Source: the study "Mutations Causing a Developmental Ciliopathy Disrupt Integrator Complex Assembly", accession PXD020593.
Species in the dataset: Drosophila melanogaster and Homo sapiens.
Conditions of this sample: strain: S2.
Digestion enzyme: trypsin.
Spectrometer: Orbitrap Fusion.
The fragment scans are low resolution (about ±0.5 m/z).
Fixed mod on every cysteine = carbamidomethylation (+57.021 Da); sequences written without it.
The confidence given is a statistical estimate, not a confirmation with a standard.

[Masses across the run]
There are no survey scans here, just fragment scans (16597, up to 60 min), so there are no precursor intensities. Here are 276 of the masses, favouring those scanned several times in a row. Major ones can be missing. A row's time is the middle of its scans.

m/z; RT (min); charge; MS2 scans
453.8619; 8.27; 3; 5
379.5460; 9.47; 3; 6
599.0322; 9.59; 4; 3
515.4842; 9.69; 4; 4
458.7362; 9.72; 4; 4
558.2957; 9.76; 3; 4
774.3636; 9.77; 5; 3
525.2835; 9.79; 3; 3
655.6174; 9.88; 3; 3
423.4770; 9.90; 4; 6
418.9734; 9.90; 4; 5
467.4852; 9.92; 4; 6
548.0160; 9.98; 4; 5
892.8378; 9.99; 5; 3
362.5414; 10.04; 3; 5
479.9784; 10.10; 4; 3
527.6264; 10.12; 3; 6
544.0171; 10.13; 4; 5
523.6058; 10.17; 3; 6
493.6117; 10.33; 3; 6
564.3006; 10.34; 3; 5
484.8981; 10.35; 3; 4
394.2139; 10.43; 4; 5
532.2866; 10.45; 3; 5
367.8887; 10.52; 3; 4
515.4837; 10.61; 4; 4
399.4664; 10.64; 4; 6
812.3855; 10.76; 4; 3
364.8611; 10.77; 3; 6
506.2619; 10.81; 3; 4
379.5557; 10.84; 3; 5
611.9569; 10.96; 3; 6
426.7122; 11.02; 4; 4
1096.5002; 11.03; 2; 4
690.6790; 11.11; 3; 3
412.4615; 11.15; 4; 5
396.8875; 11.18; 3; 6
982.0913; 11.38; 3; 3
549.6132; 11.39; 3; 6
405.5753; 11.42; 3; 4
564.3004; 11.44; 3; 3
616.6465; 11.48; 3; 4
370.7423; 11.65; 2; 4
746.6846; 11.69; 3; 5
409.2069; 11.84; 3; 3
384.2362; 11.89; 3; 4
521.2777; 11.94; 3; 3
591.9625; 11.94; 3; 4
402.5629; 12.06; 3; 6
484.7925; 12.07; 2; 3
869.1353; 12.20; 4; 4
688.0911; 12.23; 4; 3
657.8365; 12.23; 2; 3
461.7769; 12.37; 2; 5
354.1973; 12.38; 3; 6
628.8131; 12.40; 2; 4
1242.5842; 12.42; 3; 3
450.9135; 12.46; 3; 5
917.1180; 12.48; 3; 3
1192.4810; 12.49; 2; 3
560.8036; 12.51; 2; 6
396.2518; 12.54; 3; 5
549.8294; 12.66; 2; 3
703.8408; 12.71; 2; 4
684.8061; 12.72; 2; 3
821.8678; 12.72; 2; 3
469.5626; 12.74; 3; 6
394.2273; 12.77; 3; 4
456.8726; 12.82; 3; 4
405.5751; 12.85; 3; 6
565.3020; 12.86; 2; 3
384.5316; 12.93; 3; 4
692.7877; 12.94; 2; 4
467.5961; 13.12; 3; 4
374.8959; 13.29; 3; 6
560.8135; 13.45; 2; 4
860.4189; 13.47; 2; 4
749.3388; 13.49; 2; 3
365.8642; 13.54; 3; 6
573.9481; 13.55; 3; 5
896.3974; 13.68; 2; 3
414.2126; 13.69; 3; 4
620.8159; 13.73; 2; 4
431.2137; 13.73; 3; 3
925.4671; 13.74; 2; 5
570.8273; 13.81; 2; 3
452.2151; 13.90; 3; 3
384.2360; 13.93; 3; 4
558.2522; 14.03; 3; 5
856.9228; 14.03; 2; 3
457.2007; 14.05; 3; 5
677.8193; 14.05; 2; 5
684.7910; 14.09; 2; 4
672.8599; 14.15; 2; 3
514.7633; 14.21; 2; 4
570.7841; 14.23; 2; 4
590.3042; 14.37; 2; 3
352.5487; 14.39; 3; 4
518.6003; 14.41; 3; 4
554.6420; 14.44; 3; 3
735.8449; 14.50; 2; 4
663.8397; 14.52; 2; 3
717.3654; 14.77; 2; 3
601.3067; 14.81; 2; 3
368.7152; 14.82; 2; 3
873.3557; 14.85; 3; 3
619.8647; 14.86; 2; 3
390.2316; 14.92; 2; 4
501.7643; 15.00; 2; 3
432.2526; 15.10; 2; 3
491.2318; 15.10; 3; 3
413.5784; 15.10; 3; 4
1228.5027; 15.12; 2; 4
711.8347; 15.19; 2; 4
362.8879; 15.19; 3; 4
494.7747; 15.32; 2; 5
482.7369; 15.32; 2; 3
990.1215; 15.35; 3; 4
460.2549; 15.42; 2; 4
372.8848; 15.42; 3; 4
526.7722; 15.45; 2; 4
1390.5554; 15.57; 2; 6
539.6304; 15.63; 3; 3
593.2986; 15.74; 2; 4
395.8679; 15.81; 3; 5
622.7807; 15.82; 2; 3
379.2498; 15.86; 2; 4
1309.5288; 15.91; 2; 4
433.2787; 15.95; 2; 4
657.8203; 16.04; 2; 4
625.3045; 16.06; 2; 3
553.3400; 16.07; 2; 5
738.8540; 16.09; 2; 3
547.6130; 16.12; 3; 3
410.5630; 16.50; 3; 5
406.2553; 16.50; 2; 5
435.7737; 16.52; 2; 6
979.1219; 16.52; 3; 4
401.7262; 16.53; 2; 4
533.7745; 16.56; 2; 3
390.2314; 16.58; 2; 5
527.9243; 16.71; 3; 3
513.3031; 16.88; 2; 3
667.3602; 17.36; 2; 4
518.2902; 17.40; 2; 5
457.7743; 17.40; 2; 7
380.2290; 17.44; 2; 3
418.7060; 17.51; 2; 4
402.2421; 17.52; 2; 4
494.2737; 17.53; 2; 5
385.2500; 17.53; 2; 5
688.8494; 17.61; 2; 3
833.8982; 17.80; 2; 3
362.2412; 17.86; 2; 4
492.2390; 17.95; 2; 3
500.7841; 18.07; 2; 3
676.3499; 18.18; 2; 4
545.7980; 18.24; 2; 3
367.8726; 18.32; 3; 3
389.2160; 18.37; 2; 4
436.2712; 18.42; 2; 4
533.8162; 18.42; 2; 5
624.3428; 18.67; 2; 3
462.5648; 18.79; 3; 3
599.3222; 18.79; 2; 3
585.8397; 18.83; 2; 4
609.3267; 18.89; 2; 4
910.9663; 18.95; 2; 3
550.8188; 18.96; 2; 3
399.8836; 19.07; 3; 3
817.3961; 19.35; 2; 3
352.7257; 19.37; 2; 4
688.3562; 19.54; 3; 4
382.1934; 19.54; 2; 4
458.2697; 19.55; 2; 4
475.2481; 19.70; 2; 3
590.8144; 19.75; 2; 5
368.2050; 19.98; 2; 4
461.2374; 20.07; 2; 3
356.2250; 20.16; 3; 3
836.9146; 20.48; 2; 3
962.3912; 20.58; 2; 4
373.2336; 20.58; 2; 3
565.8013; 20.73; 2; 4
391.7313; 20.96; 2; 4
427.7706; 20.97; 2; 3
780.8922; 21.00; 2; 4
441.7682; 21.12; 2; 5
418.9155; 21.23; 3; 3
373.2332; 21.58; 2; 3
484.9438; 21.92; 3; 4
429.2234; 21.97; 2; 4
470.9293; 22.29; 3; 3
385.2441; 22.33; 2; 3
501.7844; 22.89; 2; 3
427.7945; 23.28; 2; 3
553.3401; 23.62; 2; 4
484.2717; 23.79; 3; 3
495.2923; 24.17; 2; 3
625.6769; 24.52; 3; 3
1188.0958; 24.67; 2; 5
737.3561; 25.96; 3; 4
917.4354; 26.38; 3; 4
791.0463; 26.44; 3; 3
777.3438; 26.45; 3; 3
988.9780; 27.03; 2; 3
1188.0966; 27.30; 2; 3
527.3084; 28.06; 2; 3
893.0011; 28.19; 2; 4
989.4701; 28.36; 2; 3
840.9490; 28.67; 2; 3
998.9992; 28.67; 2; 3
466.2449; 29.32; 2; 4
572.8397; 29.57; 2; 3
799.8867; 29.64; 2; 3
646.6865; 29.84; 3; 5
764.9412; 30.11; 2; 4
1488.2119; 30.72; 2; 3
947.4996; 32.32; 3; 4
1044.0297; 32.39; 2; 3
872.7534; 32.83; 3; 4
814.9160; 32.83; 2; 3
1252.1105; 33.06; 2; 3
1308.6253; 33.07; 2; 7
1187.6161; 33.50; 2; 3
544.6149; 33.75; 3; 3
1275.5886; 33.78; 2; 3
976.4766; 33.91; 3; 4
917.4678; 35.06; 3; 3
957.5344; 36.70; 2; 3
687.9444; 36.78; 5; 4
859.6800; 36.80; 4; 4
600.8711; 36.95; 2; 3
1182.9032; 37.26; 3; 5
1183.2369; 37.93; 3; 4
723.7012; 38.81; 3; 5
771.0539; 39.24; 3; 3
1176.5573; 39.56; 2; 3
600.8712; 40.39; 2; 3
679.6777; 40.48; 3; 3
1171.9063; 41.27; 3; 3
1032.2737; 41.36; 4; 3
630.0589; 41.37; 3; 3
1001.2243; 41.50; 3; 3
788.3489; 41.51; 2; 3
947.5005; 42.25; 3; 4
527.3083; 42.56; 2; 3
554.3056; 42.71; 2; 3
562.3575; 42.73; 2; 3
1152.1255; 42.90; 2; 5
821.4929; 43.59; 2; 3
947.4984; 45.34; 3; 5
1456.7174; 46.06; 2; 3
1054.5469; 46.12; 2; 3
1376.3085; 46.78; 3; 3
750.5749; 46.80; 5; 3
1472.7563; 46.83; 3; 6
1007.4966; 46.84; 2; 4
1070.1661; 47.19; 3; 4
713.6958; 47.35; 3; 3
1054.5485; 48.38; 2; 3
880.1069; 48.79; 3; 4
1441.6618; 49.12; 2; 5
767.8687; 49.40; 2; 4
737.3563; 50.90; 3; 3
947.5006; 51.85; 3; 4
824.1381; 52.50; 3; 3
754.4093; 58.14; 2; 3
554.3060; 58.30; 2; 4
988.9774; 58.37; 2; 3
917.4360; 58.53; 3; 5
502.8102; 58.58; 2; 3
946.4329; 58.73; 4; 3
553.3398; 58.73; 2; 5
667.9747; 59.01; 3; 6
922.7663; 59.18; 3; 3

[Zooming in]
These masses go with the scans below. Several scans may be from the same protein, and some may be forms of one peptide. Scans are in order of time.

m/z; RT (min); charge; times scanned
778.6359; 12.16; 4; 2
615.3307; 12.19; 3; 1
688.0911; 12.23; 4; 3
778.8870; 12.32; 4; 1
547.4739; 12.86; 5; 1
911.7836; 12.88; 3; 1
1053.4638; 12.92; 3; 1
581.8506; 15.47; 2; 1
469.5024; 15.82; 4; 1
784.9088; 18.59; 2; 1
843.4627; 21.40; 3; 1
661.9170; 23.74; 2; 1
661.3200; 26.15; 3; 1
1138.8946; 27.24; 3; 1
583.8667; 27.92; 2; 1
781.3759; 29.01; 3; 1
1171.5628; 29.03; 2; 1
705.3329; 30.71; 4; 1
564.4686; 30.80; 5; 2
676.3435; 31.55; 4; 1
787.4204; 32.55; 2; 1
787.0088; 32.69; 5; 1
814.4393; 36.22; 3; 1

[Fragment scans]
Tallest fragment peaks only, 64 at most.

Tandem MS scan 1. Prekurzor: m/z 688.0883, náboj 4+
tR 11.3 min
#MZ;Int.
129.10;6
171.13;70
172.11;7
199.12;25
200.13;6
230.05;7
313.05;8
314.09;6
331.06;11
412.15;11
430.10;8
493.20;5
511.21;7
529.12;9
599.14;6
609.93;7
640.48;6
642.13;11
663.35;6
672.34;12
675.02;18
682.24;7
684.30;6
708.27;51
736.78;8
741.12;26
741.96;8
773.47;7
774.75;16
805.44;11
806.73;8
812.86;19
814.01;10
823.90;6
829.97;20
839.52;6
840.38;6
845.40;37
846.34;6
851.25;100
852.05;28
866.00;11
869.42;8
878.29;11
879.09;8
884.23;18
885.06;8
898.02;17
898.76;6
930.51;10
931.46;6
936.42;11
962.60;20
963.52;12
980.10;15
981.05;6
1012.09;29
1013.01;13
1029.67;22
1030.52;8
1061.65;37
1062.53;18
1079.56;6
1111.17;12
Candidate: VVDNTVVVEGKHEEREDGHGM[Oxidation]IQR
Confidence: 99%
Fragment matches: a2 = 171.13, b2 = 199.12, b5-18 = 511.21, b5 = 529.12, y16(3+) = 642.13, y11(2+) = 672.34, y17(3+) = 675.02, y18(3+) = 708.27, y12(2+) = 736.78, y19(3+) = 741.12, y20(3+) = 774.75, y13(2+) = 805.44, y21(3+) = 812.86, y22(3+) = 851.25, y14(2+) = 869.42, y23(3+) = 884.23, y15(2+) = 898.02, y16(2+) = 962.60, y17(2+) = 1012.09, y18(2+) = 1061.65, y19(2+) = 1111.17

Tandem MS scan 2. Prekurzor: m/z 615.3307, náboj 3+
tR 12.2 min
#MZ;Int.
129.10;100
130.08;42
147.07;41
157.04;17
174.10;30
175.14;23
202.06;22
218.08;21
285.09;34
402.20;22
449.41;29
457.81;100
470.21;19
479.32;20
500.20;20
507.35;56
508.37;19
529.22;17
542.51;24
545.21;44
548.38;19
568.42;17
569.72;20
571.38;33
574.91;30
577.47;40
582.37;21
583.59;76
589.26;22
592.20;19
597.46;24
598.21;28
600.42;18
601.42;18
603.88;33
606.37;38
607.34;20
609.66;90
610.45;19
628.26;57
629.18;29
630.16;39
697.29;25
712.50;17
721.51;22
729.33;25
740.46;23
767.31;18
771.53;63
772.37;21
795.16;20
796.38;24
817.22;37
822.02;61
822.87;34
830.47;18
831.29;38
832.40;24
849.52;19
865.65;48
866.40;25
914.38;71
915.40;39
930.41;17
Candidate: NSTTGKLEVPNKEEVAK
Confidence: 99%
Fragment matches: y1 = 147.07, b2 = 202.06, y2 = 218.08, y8(2+) = 457.81, y9(2+) = 507.35, y15(3+) = 548.38, b11(2+) = 571.38, y16(3+) = 577.47, b6 = 589.26, y11(2+) = 628.26, y14(2+) = 771.53, y7 = 817.22, y15(2+) = 822.02, b8 = 831.29, b8 iso1 = 832.40, b16(2+) = 849.52, y16(2+) = 865.65, y8 = 914.38, y8 iso1 = 915.40, b9 = 930.41

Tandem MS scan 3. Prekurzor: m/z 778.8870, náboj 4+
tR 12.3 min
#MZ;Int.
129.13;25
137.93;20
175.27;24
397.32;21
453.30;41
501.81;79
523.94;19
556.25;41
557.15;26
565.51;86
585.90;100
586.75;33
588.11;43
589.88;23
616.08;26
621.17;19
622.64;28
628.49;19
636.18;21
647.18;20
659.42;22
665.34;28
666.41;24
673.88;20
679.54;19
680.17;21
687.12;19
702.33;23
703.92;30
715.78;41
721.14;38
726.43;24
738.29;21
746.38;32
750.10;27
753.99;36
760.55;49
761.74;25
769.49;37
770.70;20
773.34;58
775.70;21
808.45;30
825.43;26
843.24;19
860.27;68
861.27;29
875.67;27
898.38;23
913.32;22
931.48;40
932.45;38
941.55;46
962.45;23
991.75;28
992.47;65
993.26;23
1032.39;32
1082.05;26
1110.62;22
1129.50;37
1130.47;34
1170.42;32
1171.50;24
Candidate: NKPRPSQPPPAPPSN[Deamidated]GSGGGTPTASNANTPTR as its M+1 isotope
Confidence: 90%
Fragment matches: y1 = 175.27, b8(2+) = 453.30, b9(2+) = 501.81, b11(2+) = 585.90, y5 = 588.11, y6 = 659.42, b6 = 680.17, b14(2+) = 726.43, y7 = 773.34, b7 = 808.45, y8-17 = 843.24, y8 = 860.27, y8 iso1 = 861.27, y9-18 or b19(2+) = 913.32, y9 = 931.48, b20(2+) = 941.55, y21-18(2+) = 962.45, b21(2+) = 992.47, y10 = 1032.39, b23-18(2+) = 1082.05, y11 = 1129.50, b11 or b25(2+) = 1170.42

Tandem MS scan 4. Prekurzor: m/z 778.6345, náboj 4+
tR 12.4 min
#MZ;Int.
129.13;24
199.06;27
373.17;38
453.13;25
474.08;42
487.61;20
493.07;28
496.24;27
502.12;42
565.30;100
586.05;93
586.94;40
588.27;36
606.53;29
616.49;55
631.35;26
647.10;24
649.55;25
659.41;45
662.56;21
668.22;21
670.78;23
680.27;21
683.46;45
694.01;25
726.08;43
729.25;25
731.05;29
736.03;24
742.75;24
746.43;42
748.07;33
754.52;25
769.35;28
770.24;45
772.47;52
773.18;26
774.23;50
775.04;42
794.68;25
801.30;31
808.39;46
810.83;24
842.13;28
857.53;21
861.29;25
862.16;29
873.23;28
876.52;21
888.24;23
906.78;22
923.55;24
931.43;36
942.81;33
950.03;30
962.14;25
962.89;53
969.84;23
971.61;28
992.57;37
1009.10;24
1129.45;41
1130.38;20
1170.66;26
Candidate: NKPRPSQPPPAPPSN[Deamidated]GSGGGTPTASNANTPTR
Confidence: 80%
Could also be: NKPRPSQPPPAPPSNGSGGGTPTASN[Deamidated]ANTPTR 5%; something unlisted 15%
Fragment matches, assuming the first: y3 = 373.17, b8(2+) = 453.13, y4 = 474.08, b4 = 496.24, b11(2+) = 586.05, y5 = 588.27, y6 = 659.41, b6 = 680.27, b22(3+) = 694.01, y17(2+) or y7 = 773.18, precursor-18(4+) = 774.23, b7 = 808.39, y9 = 931.43, y21(2+) = 971.61, y11 = 1129.45, y11 iso1 = 1130.38, b11 = 1170.66

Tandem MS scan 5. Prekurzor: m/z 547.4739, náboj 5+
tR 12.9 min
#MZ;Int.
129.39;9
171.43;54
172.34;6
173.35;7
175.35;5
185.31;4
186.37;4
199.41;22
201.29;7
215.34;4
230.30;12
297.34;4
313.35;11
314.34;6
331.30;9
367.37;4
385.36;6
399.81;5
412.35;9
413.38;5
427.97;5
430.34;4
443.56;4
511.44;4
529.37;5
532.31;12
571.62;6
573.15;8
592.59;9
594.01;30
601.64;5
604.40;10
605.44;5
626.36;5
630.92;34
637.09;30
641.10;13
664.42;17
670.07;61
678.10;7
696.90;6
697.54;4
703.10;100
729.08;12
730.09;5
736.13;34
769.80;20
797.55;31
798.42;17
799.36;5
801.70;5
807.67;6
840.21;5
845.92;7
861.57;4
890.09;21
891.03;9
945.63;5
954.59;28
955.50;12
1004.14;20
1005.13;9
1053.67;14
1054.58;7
Compared with scan 1, this peptide measures about 15.99 Da lighter. Shared peaks include that scan's b2. Shifted by that mass, divided by the ion's charge: that scan's y11(2+) to 664.42, y12(2+) to 729.08, y13(2+) to 797.55, y14(2+) to 861.57, y15(2+) to 890.09.
Candidate: VVDNTVVVEGKHEEREDGHGMIQR
Confidence: 99%
Fragment matches: a2 = 171.43, y1 = 175.35, b2 = 199.41, y7(2+) = 399.81, y13(3+) = 532.31, y15(3+) = 594.01, y5 = 604.40, y5 iso1 = 605.44, y16(3+) = 637.09, y11(2+) = 664.42, y17(3+) = 670.07, y18(3+) = 703.10, y12(2+) = 729.08, y19(3+) = 736.13, y20(3+) = 769.80, y13(2+) = 797.55, y14(2+) = 861.57, y15(2+) = 890.09, y16(2+) = 954.59, y17(2+) = 1004.14, y18(2+) = 1053.67

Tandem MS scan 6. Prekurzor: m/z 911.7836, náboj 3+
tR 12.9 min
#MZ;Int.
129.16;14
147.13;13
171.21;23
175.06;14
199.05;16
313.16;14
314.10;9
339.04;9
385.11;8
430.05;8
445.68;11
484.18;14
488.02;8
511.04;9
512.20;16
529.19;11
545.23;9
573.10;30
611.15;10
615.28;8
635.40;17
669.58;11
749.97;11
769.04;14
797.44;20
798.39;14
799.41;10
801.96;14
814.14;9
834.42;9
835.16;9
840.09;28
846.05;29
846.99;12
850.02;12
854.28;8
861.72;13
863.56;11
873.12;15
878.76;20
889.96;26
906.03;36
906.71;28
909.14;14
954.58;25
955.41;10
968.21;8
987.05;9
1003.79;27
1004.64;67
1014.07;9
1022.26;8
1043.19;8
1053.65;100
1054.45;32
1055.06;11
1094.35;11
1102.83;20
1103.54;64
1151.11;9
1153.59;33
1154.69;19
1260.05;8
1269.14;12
The same neutral mass as scan 5, at another charge and at about the same time. Recurring here: that scan's b2, y1, y13(2+), y14(2+), y15(2+), y16(2+) and y18(2+).
Candidate: VVDNTVVVEGKHEEREDGHGMIQR
Confidence: 99%
Fragment matches: a2 = 171.21, y1 = 175.06, b2 = 199.05, b5-17 = 512.20, b5 = 529.19, y13(2+) = 797.44, y14(2+) = 861.72, y15(2+) = 889.96, precursor-18(3+) = 906.03, y16(2+) = 954.58, b17(2+) = 968.21, y18(2+) = 1053.65, b20(2+) or y19-18(2+) = 1094.35, y19(2+) = 1103.54, y20(2+) = 1153.59

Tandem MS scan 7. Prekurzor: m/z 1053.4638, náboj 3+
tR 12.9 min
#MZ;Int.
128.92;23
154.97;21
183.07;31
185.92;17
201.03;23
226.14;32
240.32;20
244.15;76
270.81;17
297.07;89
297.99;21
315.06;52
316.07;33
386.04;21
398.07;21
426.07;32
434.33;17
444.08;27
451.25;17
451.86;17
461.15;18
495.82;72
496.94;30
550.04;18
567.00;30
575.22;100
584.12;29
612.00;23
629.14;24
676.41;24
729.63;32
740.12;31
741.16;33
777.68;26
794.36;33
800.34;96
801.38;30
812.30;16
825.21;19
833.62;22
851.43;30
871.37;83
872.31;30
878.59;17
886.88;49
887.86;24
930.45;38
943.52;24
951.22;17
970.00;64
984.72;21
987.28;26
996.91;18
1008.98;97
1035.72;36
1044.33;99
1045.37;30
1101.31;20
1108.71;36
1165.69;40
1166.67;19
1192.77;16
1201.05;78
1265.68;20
Candidate: EANEANEANEANEANETKENDAPQPTTTR
Confidence: 99%
Fragment matches: b2 = 201.03, b3-18 = 297.07, b3 = 315.06, b4-18 = 426.07, b4 = 444.08, y4-17 = 461.15, y5 = 575.22, b6 = 629.14, b14(2+) = 729.63, y14(2+) = 794.36, y7 = 800.34, y7 iso1 = 801.38, b8-17 = 812.30, y15(2+) = 851.43, y8 = 871.37, y8 iso1 = 872.31, y16(2+) = 886.88, y17(2+) = 951.22, y19(2+) = 1044.33, y20(2+) = 1108.71, y21(2+) = 1165.69, y22(2+) = 1201.05, y23(2+) = 1265.68

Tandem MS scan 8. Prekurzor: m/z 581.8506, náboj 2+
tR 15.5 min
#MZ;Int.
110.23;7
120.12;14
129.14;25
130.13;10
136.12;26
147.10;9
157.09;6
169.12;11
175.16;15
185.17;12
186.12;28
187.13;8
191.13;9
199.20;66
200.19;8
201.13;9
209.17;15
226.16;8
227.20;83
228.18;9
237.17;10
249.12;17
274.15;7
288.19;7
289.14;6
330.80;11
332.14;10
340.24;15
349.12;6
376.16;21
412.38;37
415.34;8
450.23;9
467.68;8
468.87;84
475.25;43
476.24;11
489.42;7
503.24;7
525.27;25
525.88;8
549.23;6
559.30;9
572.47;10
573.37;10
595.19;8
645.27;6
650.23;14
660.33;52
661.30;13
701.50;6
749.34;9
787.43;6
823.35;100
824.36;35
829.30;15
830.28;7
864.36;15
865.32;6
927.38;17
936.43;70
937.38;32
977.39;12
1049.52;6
Candidate: ILLYDNKKR
Confidence: 80%
Could also be: something unlisted 20%
Fragment matches: imm Y = 136.12, y1-18 = 157.09, y1 = 175.16, a2 = 199.20, b2-18 = 209.17, b2 = 227.20, y5(2+) = 330.80, b3 = 340.24, y6(2+) = 412.38, y7(2+) = 468.87, b4 = 503.24, y8(2+) = 525.27, y5 = 660.33, y5 iso1 = 661.30, y6 = 823.35, y6 iso1 = 824.36, y7 = 936.43, y7 iso1 = 937.38, y8 = 1049.52

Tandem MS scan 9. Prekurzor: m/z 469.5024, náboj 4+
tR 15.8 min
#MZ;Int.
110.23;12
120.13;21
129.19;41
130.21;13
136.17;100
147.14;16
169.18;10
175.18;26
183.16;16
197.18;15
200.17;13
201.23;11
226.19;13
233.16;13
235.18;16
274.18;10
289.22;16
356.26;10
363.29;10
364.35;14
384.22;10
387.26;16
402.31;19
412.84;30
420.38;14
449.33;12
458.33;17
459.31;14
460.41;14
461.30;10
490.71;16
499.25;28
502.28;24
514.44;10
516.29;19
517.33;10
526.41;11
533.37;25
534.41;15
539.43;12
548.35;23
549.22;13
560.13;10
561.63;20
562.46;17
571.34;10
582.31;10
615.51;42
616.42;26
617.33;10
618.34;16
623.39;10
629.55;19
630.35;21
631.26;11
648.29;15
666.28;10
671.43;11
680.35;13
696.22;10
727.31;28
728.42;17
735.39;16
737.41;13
Candidate: YNKPHIGPESHLDLVR
Confidence: 99%
Fragment matches: imm H = 110.23, imm Y = 136.17, y1 = 175.18, y2 = 274.18, y3 = 387.26, y11(3+) = 412.84, y4 = 502.28, y9(2+) or y14(3+) = 533.37, y5 = 615.51, y11(2+) = 618.34

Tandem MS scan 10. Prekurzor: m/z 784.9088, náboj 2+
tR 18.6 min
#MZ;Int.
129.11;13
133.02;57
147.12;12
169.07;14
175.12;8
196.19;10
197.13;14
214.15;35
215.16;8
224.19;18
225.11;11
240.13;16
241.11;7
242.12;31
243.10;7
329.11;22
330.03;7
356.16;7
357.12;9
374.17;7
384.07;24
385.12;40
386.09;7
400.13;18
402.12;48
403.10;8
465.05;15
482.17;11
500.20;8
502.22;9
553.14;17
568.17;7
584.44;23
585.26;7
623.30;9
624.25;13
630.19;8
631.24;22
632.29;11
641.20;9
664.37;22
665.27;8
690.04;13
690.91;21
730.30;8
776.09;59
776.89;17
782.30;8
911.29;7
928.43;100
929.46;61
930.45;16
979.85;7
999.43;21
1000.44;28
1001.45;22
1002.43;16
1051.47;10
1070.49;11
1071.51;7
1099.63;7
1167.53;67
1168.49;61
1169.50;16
Candidate: QLCPAAPTVEQNIK
Confidence: 99%
Fragment matches: y1-18 = 129.11, y1 = 147.12, a2 = 214.15, b2-18 = 224.19, b2 = 242.12, y3-18 = 356.16, y3-17 = 357.12, b3-18 = 384.07, b3-17 = 385.12, b3-17 iso1 = 386.09, b3 = 402.12, b3 iso1 = 403.10, b4-17 = 482.17, y9(2+) = 500.20, y4 = 502.22, b5-17 = 553.14, y11(2+) = 584.44, b6-18 = 623.30, b6-17 = 624.25, y5 = 631.24, y5 iso1 = 632.29, b6 = 641.20, y12(2+) = 664.37, y6 = 730.30, precursor-18(2+) = 776.09, y8 = 928.43, y8 iso1 = 929.46, y9 = 999.43, y10 = 1070.49, y10 iso1 = 1071.51, y11 = 1167.53, y11 iso1 = 1168.49

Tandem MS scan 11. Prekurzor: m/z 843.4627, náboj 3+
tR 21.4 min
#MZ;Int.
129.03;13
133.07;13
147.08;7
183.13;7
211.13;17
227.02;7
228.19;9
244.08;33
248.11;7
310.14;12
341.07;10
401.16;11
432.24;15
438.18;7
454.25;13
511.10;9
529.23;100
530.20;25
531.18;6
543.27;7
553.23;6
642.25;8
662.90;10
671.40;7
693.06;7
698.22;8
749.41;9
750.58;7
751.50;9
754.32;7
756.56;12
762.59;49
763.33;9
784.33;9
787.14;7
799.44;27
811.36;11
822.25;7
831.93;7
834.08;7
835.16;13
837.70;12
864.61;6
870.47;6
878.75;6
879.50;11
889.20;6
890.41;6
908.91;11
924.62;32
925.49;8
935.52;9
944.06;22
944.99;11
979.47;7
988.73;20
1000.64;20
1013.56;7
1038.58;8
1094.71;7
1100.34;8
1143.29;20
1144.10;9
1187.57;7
Candidate: DQPLVKPILEAHSSTQAALPPSTK
Confidence: 99%
Fragment matches: y1-18 = 129.03, y1 = 147.08, b2-17 = 227.02, b2 = 244.08, y2 = 248.11, b3 = 341.07, y4 = 432.24, b4 = 454.25, y5 = 529.23, y5 iso1 = 530.20, b5 = 553.23, y6 = 642.25, b12(2+) = 671.40, y14(2+) = 698.22, b14-18(2+) = 749.41, y15(2+) = 763.33, y8 = 784.33, precursor-18(3+) = 837.70, b17(2+) = 908.91, y18(2+) = 924.62, b18(2+) = 944.06, y19(2+) = 988.73, b19(2+) = 1000.64, y10 = 1013.56, y21(2+) = 1094.71, y22(2+) = 1143.29, y12 = 1187.57

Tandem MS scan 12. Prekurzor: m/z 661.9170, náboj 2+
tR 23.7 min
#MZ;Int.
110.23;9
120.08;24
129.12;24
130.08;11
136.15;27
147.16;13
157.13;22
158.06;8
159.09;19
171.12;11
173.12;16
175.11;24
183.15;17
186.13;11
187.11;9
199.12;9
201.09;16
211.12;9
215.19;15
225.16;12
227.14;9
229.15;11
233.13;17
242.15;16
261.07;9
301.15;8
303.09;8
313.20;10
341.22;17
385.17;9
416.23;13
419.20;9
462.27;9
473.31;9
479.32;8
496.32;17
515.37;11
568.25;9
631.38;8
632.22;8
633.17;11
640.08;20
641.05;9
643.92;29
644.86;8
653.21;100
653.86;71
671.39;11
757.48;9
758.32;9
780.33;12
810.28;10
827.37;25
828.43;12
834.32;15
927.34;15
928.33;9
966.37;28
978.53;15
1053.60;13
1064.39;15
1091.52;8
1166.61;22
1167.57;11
Candidate: RLLLPNTLGLGR
Confidence: 99%
Fragment matches: a1 = 129.12, y1-18 = 157.13, y1 = 175.11, a2 = 242.15, y4-17 = 385.17, b4-17 = 479.32, b4 = 496.32, y5 = 515.37, precursor-18(2+) = 653.21, precursor-17(2+) = 653.86, y8 = 827.37, y8 iso1 = 828.43, b9 = 978.53, y10 = 1053.60, y11 = 1166.61, y11 iso1 = 1167.57

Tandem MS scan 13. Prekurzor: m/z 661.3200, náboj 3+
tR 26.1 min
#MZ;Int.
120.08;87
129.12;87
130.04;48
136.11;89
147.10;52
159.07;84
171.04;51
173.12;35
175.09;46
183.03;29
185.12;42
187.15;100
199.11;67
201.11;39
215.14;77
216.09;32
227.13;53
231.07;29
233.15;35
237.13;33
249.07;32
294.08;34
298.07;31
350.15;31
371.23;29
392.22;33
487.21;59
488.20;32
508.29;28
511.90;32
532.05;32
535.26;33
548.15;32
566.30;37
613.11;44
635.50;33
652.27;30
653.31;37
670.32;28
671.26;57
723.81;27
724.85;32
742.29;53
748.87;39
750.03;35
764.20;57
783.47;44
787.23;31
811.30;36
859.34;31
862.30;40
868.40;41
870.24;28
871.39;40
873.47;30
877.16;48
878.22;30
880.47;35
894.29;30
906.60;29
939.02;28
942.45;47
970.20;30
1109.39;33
Candidate: YWHPNITQAEAYDVFK
Confidence: 99%
Fragment matches: imm F = 120.08, y1-18 = 129.12, imm Y = 136.11, y1 = 147.10, imm W = 159.07, y2 = 294.08, b2 = 350.15, b3 = 487.21, y4 = 508.29, a5 = 670.32, y5 = 671.26, y6 = 742.29, y13(2+) = 748.87, b6 = 811.30, y7 = 871.39, y8 = 942.45

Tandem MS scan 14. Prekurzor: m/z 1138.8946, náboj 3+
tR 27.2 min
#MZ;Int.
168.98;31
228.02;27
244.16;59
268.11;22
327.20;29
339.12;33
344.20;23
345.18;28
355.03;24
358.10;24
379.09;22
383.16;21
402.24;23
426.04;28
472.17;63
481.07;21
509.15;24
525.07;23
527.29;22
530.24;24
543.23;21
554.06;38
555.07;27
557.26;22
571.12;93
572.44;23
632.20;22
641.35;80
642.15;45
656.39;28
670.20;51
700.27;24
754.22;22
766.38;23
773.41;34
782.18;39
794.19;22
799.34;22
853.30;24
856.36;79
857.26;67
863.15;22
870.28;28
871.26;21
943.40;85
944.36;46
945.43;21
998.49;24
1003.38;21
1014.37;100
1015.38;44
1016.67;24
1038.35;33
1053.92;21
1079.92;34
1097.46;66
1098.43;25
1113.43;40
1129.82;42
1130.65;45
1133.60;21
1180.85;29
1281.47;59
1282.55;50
Candidate: NTQQVVEAQVDVMSSSTSIEPAVASPQTQGTPK
Confidence: 99%
Fragment matches: y2 = 244.16, y3 = 345.18, y4 = 402.24, b4 or y9(2+) = 472.17, y5 = 530.24, a5 = 543.23, y11(2+) = 557.26, b5 = 571.12, y13(2+) = 641.35, b12(2+) = 656.39, b6 = 670.20, b7 = 799.34, b8-17 = 853.30, y8 = 856.36, b8 = 870.28, y9 = 943.40, y9 iso1 = 944.36, b9 = 998.49, b19(2+) = 1003.38, y10 = 1014.37, y10 iso1 = 1015.38, b10 = 1097.46, b10 iso1 = 1098.43, y11 = 1113.43, y13 = 1281.47, y13 iso1 = 1282.55

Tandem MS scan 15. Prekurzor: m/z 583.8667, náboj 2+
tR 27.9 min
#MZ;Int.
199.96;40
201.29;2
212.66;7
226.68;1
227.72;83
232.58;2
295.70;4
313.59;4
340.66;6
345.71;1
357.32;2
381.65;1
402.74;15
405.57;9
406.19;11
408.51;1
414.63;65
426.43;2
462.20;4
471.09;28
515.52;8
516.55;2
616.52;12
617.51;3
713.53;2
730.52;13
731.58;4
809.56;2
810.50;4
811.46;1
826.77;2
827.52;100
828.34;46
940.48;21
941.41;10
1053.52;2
Candidate: LLLPNTLGLGR
Confidence: 99%
Fragment matches: y8-18(2+) = 405.57, y8(2+) = 414.63, y9(2+) = 471.09, y5 = 515.52, y5 iso1 = 516.55, y6 = 616.52, y6 iso1 = 617.51, y7 = 730.52, y7 iso1 = 731.58, y8-17 = 810.50, y8-17 iso1 = 811.46, y8 = 827.52, y8 iso1 = 828.34, y9 = 940.48, y9 iso1 = 941.41

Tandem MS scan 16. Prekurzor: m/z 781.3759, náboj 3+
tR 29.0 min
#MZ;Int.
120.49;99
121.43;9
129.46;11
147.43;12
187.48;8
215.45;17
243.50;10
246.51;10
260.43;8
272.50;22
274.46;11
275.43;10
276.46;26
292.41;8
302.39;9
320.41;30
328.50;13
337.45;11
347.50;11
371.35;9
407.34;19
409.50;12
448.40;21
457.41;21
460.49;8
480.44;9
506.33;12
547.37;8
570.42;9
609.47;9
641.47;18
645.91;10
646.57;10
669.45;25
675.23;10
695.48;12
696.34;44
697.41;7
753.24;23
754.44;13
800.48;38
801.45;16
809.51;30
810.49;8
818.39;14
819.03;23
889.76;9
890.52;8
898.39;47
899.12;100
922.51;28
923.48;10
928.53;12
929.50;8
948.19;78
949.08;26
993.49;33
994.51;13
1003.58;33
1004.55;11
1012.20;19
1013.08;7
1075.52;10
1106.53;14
Candidate: DGFQVCMDVSQFKPNELTVK
Confidence: 99%
Fragment matches: imm F = 120.49, y1 = 147.43, y2 = 246.51, a3 = 292.41, b3 = 320.41, y3 = 347.50, b4 = 448.40, y4 = 460.49, b5 = 547.37, b10(2+) = 570.42, y11(2+) = 645.91, y12(2+) = 695.48, y13(2+) = 753.24, y7 = 800.48, y7 iso1 = 801.45, y15(2+) = 898.39, y8 = 928.53, y8 iso1 = 929.50, y16(2+) = 948.19, y17(2+) = 1012.20

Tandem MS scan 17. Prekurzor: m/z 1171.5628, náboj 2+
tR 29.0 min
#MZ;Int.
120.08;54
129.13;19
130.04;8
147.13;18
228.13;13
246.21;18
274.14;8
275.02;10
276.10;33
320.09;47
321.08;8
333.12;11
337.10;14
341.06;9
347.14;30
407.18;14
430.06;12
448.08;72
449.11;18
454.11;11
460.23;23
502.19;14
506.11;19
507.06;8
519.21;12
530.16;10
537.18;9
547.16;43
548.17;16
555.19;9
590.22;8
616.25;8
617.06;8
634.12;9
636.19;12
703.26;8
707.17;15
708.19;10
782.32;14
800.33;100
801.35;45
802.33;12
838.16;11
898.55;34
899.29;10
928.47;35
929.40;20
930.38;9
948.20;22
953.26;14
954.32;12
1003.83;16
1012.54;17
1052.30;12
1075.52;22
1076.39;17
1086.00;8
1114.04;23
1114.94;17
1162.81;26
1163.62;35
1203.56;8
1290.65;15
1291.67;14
Same neutral mass as scan 16, at another charge and at about the same time. Recurring here: that scan's b5, y1, y2, y3, y4, y7, y8 and y15(2+).
Candidate: DGFQVCMDVSQFKPNELTVK
Confidence: 99%
Fragment matches: imm F = 120.08, y1 = 147.13, y2-18 = 228.13, y2 = 246.21, b3 = 320.09, y3 = 347.14, b4-18 = 430.06, b4 = 448.08, b4 iso1 = 449.11, y4 = 460.23, a5 = 519.21, b5-17 = 530.16, b5 = 547.16, b5 iso1 = 548.17, y6 = 703.26, b6 = 707.17, y7-18 = 782.32, y7 = 800.33, y7 iso1 = 801.35, b7 = 838.16, y15(2+) = 898.55, y8 = 928.47, y8 iso1 = 929.40, b8 = 953.26, b9 = 1052.30, y9 = 1075.52, y9 iso1 = 1076.39, y19(2+) = 1114.04, y10 = 1203.56, y11 = 1290.65, y11 iso1 = 1291.67

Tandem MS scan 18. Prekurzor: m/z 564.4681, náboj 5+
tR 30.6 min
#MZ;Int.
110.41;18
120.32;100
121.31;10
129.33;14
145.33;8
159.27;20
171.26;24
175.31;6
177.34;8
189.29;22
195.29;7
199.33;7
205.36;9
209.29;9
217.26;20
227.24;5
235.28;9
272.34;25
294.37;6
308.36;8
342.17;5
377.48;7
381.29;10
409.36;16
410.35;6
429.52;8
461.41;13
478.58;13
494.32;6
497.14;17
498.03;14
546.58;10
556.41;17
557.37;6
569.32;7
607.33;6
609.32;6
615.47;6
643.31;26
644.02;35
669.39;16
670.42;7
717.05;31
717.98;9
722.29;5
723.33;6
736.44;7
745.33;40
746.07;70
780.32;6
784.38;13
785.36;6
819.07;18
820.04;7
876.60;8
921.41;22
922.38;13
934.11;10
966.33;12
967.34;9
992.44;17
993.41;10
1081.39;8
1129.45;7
Candidate: TDWGHLLEDDFGFGVHAHDLFHPR
Confidence: 99%
Fragment matches: imm F = 120.32, imm W = 159.27, y1 = 175.31, y3(2+) = 205.36, b2 = 217.26, y2 = 272.34, y3 = 409.36, y3 iso1 = 410.35, y7(2+) = 461.41, y12(3+) = 478.58, y14(3+) = 546.58, y4 = 556.41, y4 iso1 = 557.37, a5 = 569.32, y11(2+) = 643.31, y5 = 669.39, y5 iso1 = 670.42, y12(2+) = 717.05, y13-18(2+) = 736.44, y13(2+) = 745.33, y6 = 784.38, y6 iso1 = 785.36, y14(2+) = 819.07, y15(2+) = 876.60, y7 = 921.41, y7 iso1 = 922.38, y16(2+) = 934.11, y8 = 992.44, y8 iso1 = 993.41, y9 = 1129.45

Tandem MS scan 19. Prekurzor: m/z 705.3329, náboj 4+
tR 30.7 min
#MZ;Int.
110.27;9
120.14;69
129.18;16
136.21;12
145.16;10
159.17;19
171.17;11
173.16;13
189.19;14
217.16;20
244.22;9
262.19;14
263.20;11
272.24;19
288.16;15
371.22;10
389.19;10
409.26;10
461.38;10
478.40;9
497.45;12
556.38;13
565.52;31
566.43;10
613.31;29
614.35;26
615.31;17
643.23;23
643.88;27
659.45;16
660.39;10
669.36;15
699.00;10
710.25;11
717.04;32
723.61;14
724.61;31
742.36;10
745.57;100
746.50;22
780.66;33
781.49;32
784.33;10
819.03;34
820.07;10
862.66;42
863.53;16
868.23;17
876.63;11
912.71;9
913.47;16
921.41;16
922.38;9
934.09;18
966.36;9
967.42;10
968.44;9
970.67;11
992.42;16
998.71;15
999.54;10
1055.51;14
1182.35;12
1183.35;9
The same neutral mass as scan 18, at another charge and at about the same time. Shared peaks include scan 18's y7(2+), y8, y12(2+), y12(3+), y13(2+), y14(2+), y15(2+) and y16(2+).
Candidate: TDWGHLLEDDFGFGVHAHDLFHPR
Confidence: 99%
Fragment matches: imm H = 110.27, imm F = 120.14, imm W = 159.17, a2 = 189.19, b2 = 217.16, y2 = 272.24, y3 = 409.26, y7(2+) = 461.38, y12(3+) = 478.40, y4 = 556.38, y9(2+) = 565.52, y5 = 669.36, b6 = 710.25, y12(2+) = 717.04, y13(2+) = 745.57, y6 = 784.33, y14(2+) = 819.03, y15(2+) = 876.63, y7 = 921.41, y7 iso1 = 922.38, y16(2+) = 934.09, y8 = 992.42, y17(2+) = 998.71

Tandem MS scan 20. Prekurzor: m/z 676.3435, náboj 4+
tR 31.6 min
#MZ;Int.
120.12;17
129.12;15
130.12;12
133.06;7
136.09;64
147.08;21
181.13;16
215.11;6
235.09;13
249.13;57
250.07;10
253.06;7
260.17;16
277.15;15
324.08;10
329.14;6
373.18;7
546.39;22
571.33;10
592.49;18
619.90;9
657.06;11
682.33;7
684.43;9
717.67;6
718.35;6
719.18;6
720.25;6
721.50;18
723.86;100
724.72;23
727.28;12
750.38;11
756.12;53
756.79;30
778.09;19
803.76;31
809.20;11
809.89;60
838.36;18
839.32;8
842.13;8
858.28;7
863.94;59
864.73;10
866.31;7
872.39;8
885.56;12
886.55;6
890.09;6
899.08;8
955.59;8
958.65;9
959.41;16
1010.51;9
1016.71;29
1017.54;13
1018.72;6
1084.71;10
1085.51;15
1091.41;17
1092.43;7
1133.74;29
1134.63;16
Candidate: LYCPHDFSQLEEIRDDLPTLLK
Confidence: 99%
Fragment matches: imm F = 120.12, y1-18 = 129.12, imm Y = 136.09, y1 = 147.08, a2 = 249.13, y2 = 260.17, b2 = 277.15, y3 = 373.18, y5 = 571.33, y10(2+) = 592.49, y11(2+) = 657.06, y6 = 684.43, y12(2+) = 721.50, y18(3+) = 723.86, y19(3+) = 756.12, y13(2+) = 778.09, y20(3+) = 809.89, y14(2+) = 842.13, y21(3+) = 863.94, y15(2+) = 885.56, y16(2+) = 959.41, y17(2+) = 1016.71, y18(2+) = 1085.51, y19(2+) = 1133.74

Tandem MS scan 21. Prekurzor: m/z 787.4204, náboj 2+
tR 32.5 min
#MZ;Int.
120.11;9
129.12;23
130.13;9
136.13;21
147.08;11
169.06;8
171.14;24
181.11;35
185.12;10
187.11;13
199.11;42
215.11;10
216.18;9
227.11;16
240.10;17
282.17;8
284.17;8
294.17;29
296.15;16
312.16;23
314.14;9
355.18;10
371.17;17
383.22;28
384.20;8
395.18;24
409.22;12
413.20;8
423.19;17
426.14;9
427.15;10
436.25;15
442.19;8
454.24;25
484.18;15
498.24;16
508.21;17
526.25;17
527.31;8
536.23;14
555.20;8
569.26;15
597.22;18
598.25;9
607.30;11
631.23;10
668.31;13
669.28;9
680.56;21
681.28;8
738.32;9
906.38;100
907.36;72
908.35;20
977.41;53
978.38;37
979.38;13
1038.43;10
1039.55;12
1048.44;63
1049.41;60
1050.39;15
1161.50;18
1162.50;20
Candidate: VDPTLAAPAMALFEK
Confidence: 99%
Fragment matches: imm F = 120.11, y1 = 147.08, a2 = 187.11, b2 = 215.11, a3 = 284.17, b3 = 312.16, b4-18 = 395.18, b4 = 413.20, y3 = 423.19, a5 = 498.24, b5-18 = 508.21, b5 = 526.25, y4 = 536.23, a6 = 569.26, b6 = 597.22, b6 iso1 = 598.25, y5 = 607.30, b7 = 668.31, y13(2+) = 680.56, y6 = 738.32, y8 = 906.38, y8 iso1 = 907.36, y9 = 977.41, y9 iso1 = 978.38, b11 = 1038.43, y10 = 1048.44, y11 = 1161.50

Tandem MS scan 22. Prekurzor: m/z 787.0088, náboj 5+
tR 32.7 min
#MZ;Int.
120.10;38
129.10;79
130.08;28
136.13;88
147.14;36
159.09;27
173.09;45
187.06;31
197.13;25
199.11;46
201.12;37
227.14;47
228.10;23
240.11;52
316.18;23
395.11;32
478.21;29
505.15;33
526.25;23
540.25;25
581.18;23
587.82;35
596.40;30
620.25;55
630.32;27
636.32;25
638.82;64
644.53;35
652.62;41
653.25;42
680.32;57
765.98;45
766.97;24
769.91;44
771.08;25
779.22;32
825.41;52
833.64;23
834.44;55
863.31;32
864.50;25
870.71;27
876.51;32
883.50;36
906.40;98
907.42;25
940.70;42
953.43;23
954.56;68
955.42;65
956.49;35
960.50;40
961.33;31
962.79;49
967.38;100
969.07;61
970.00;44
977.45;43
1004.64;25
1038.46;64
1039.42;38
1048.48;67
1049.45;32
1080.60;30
Candidate: EKPNSLKPLALLPEYDDAGNVQSYLHPYEFELLK
Confidence: 90%
Fragment matches: imm F = 120.10, y1-18 = 129.10, imm Y = 136.13, y1 = 147.14, b10(2+) = 540.25, b11(2+) = 596.40, b14(2+) = 765.98, b17-18(2+) = 953.43, b17(2+) = 962.79, y17(2+) = 1004.64, y8 = 1038.46, y8 iso1 = 1039.42

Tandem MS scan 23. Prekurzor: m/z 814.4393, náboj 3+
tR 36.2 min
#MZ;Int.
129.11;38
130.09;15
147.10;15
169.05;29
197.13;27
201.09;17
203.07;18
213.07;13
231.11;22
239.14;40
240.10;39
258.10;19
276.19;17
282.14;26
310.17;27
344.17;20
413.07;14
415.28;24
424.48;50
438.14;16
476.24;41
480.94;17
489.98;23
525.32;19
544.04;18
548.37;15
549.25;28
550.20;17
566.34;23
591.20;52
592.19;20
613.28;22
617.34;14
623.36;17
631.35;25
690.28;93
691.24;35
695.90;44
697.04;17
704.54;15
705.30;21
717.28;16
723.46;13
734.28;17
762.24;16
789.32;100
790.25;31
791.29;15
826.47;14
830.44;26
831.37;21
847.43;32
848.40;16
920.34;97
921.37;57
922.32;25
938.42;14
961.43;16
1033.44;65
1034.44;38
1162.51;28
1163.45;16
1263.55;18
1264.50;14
Candidate: QKPVLPALMAETELMVVDTVEK
Confidence: 99%
Fragment matches: b2(2+) or y1-18 = 129.11, y1 = 147.10, y2 = 276.19, b8(2+) = 424.48, y4 = 476.24, b9(2+) = 489.98, b10(2+) = 525.32, b5-17 = 549.25, b5 = 566.34, y5 = 591.20, y5 iso1 = 592.19, y11-18(2+) = 623.36, b12-18(2+) = 631.35, y6 = 690.28, y6 iso1 = 691.24, b13-18(2+) = 695.90, b13(2+) = 705.30, y13-18(2+) = 723.46, b7 = 734.28, y7 = 789.32, y7 iso1 = 790.25, b8-17 = 830.44, b8 = 847.43, b8 iso1 = 848.40, y8 = 920.34, y8 iso1 = 921.37, y17(2+) = 938.42, b9-17 = 961.43, y9 = 1033.44, y9 iso1 = 1034.44, y10 = 1162.51, y10 iso1 = 1163.45, y11 = 1263.55, y11 iso1 = 1264.50

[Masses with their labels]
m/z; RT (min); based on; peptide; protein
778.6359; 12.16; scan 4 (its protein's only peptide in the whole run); NKPRPSQPPPAPPSN[Deamidated]GSGGGTPTASNANTPTR (site uncertain); SCAR (rests on one peptide)
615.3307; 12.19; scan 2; NSTTGKLEVPNKEEVAK; Rrp6
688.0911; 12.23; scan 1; VVDNTVVVEGKHEEREDGHGM[Oxidation]IQR; Hsp27
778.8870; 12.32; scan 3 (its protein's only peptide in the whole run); NKPRPSQPPPAPPSN[Deamidated]GSGGGTPTASNANTPTR as its M+1 isotope; SCAR (rests on one peptide)
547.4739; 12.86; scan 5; VVDNTVVVEGKHEEREDGHGMIQR; Hsp27
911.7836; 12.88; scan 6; VVDNTVVVEGKHEEREDGHGMIQR; Hsp27
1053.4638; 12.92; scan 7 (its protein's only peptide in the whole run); EANEANEANEANEANETKENDAPQPTTTR; Ulp1 (rests on one peptide)
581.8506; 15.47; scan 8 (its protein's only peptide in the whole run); ILLYDNKKR (uncertain); Su(z)2-4-34, if the peptide is right (rests on one peptide)
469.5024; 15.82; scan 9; YNKPHIGPESHLDLVR; Rrp6
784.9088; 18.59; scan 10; QLCPAAPTVEQNIK; Rrp6
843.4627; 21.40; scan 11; DQPLVKPILEAHSSTQAALPPSTK; Rrp6
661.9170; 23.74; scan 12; RLLLPNTLGLGR; Hsp27
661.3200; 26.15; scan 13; YWHPNITQAEAYDVFK; Prosbeta4
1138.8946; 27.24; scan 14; NTQQVVEAQVDVMSSSTSIEPAVASPQTQGTPK; Rrp6
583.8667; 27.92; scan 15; LLLPNTLGLGR; Hsp27
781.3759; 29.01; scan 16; DGFQVCMDVSQFKPNELTVK; Hsp27
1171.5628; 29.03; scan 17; DGFQVCMDVSQFKPNELTVK; Hsp27
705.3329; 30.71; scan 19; TDWGHLLEDDFGFGVHAHDLFHPR; Hsp27
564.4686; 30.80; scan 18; TDWGHLLEDDFGFGVHAHDLFHPR; Hsp27
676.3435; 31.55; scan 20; LYCPHDFSQLEEIRDDLPTLLK; Rrp6
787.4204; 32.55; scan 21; VDPTLAAPAMALFEK; Rrp6
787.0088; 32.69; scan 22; EKPNSLKPLALLPEYDDAGNVQSYLHPYEFELLK; Rrp6
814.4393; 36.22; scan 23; QKPVLPALMAETELMVVDTVEK; Rrp6

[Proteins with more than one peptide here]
- Scans 1, 5, 6, 12, 15, 16, 17, 18 and 19: 5 peptides of Heat shock protein 27 (Hsp27, P02518). These scans cover residues 19-54 and 88-131 of its 213 residues.
- Scans 2, 9, 10, 11, 14, 20, 21, 22 and 23: 9 peptides of Exosome complex component 10 homolog (Rrp6, Q9VFF3). These scans cover residues 131-163, 214-247, 258-279, 463-478, 560-583, 589-610, 612-643 and 698-711 of its 900 residues.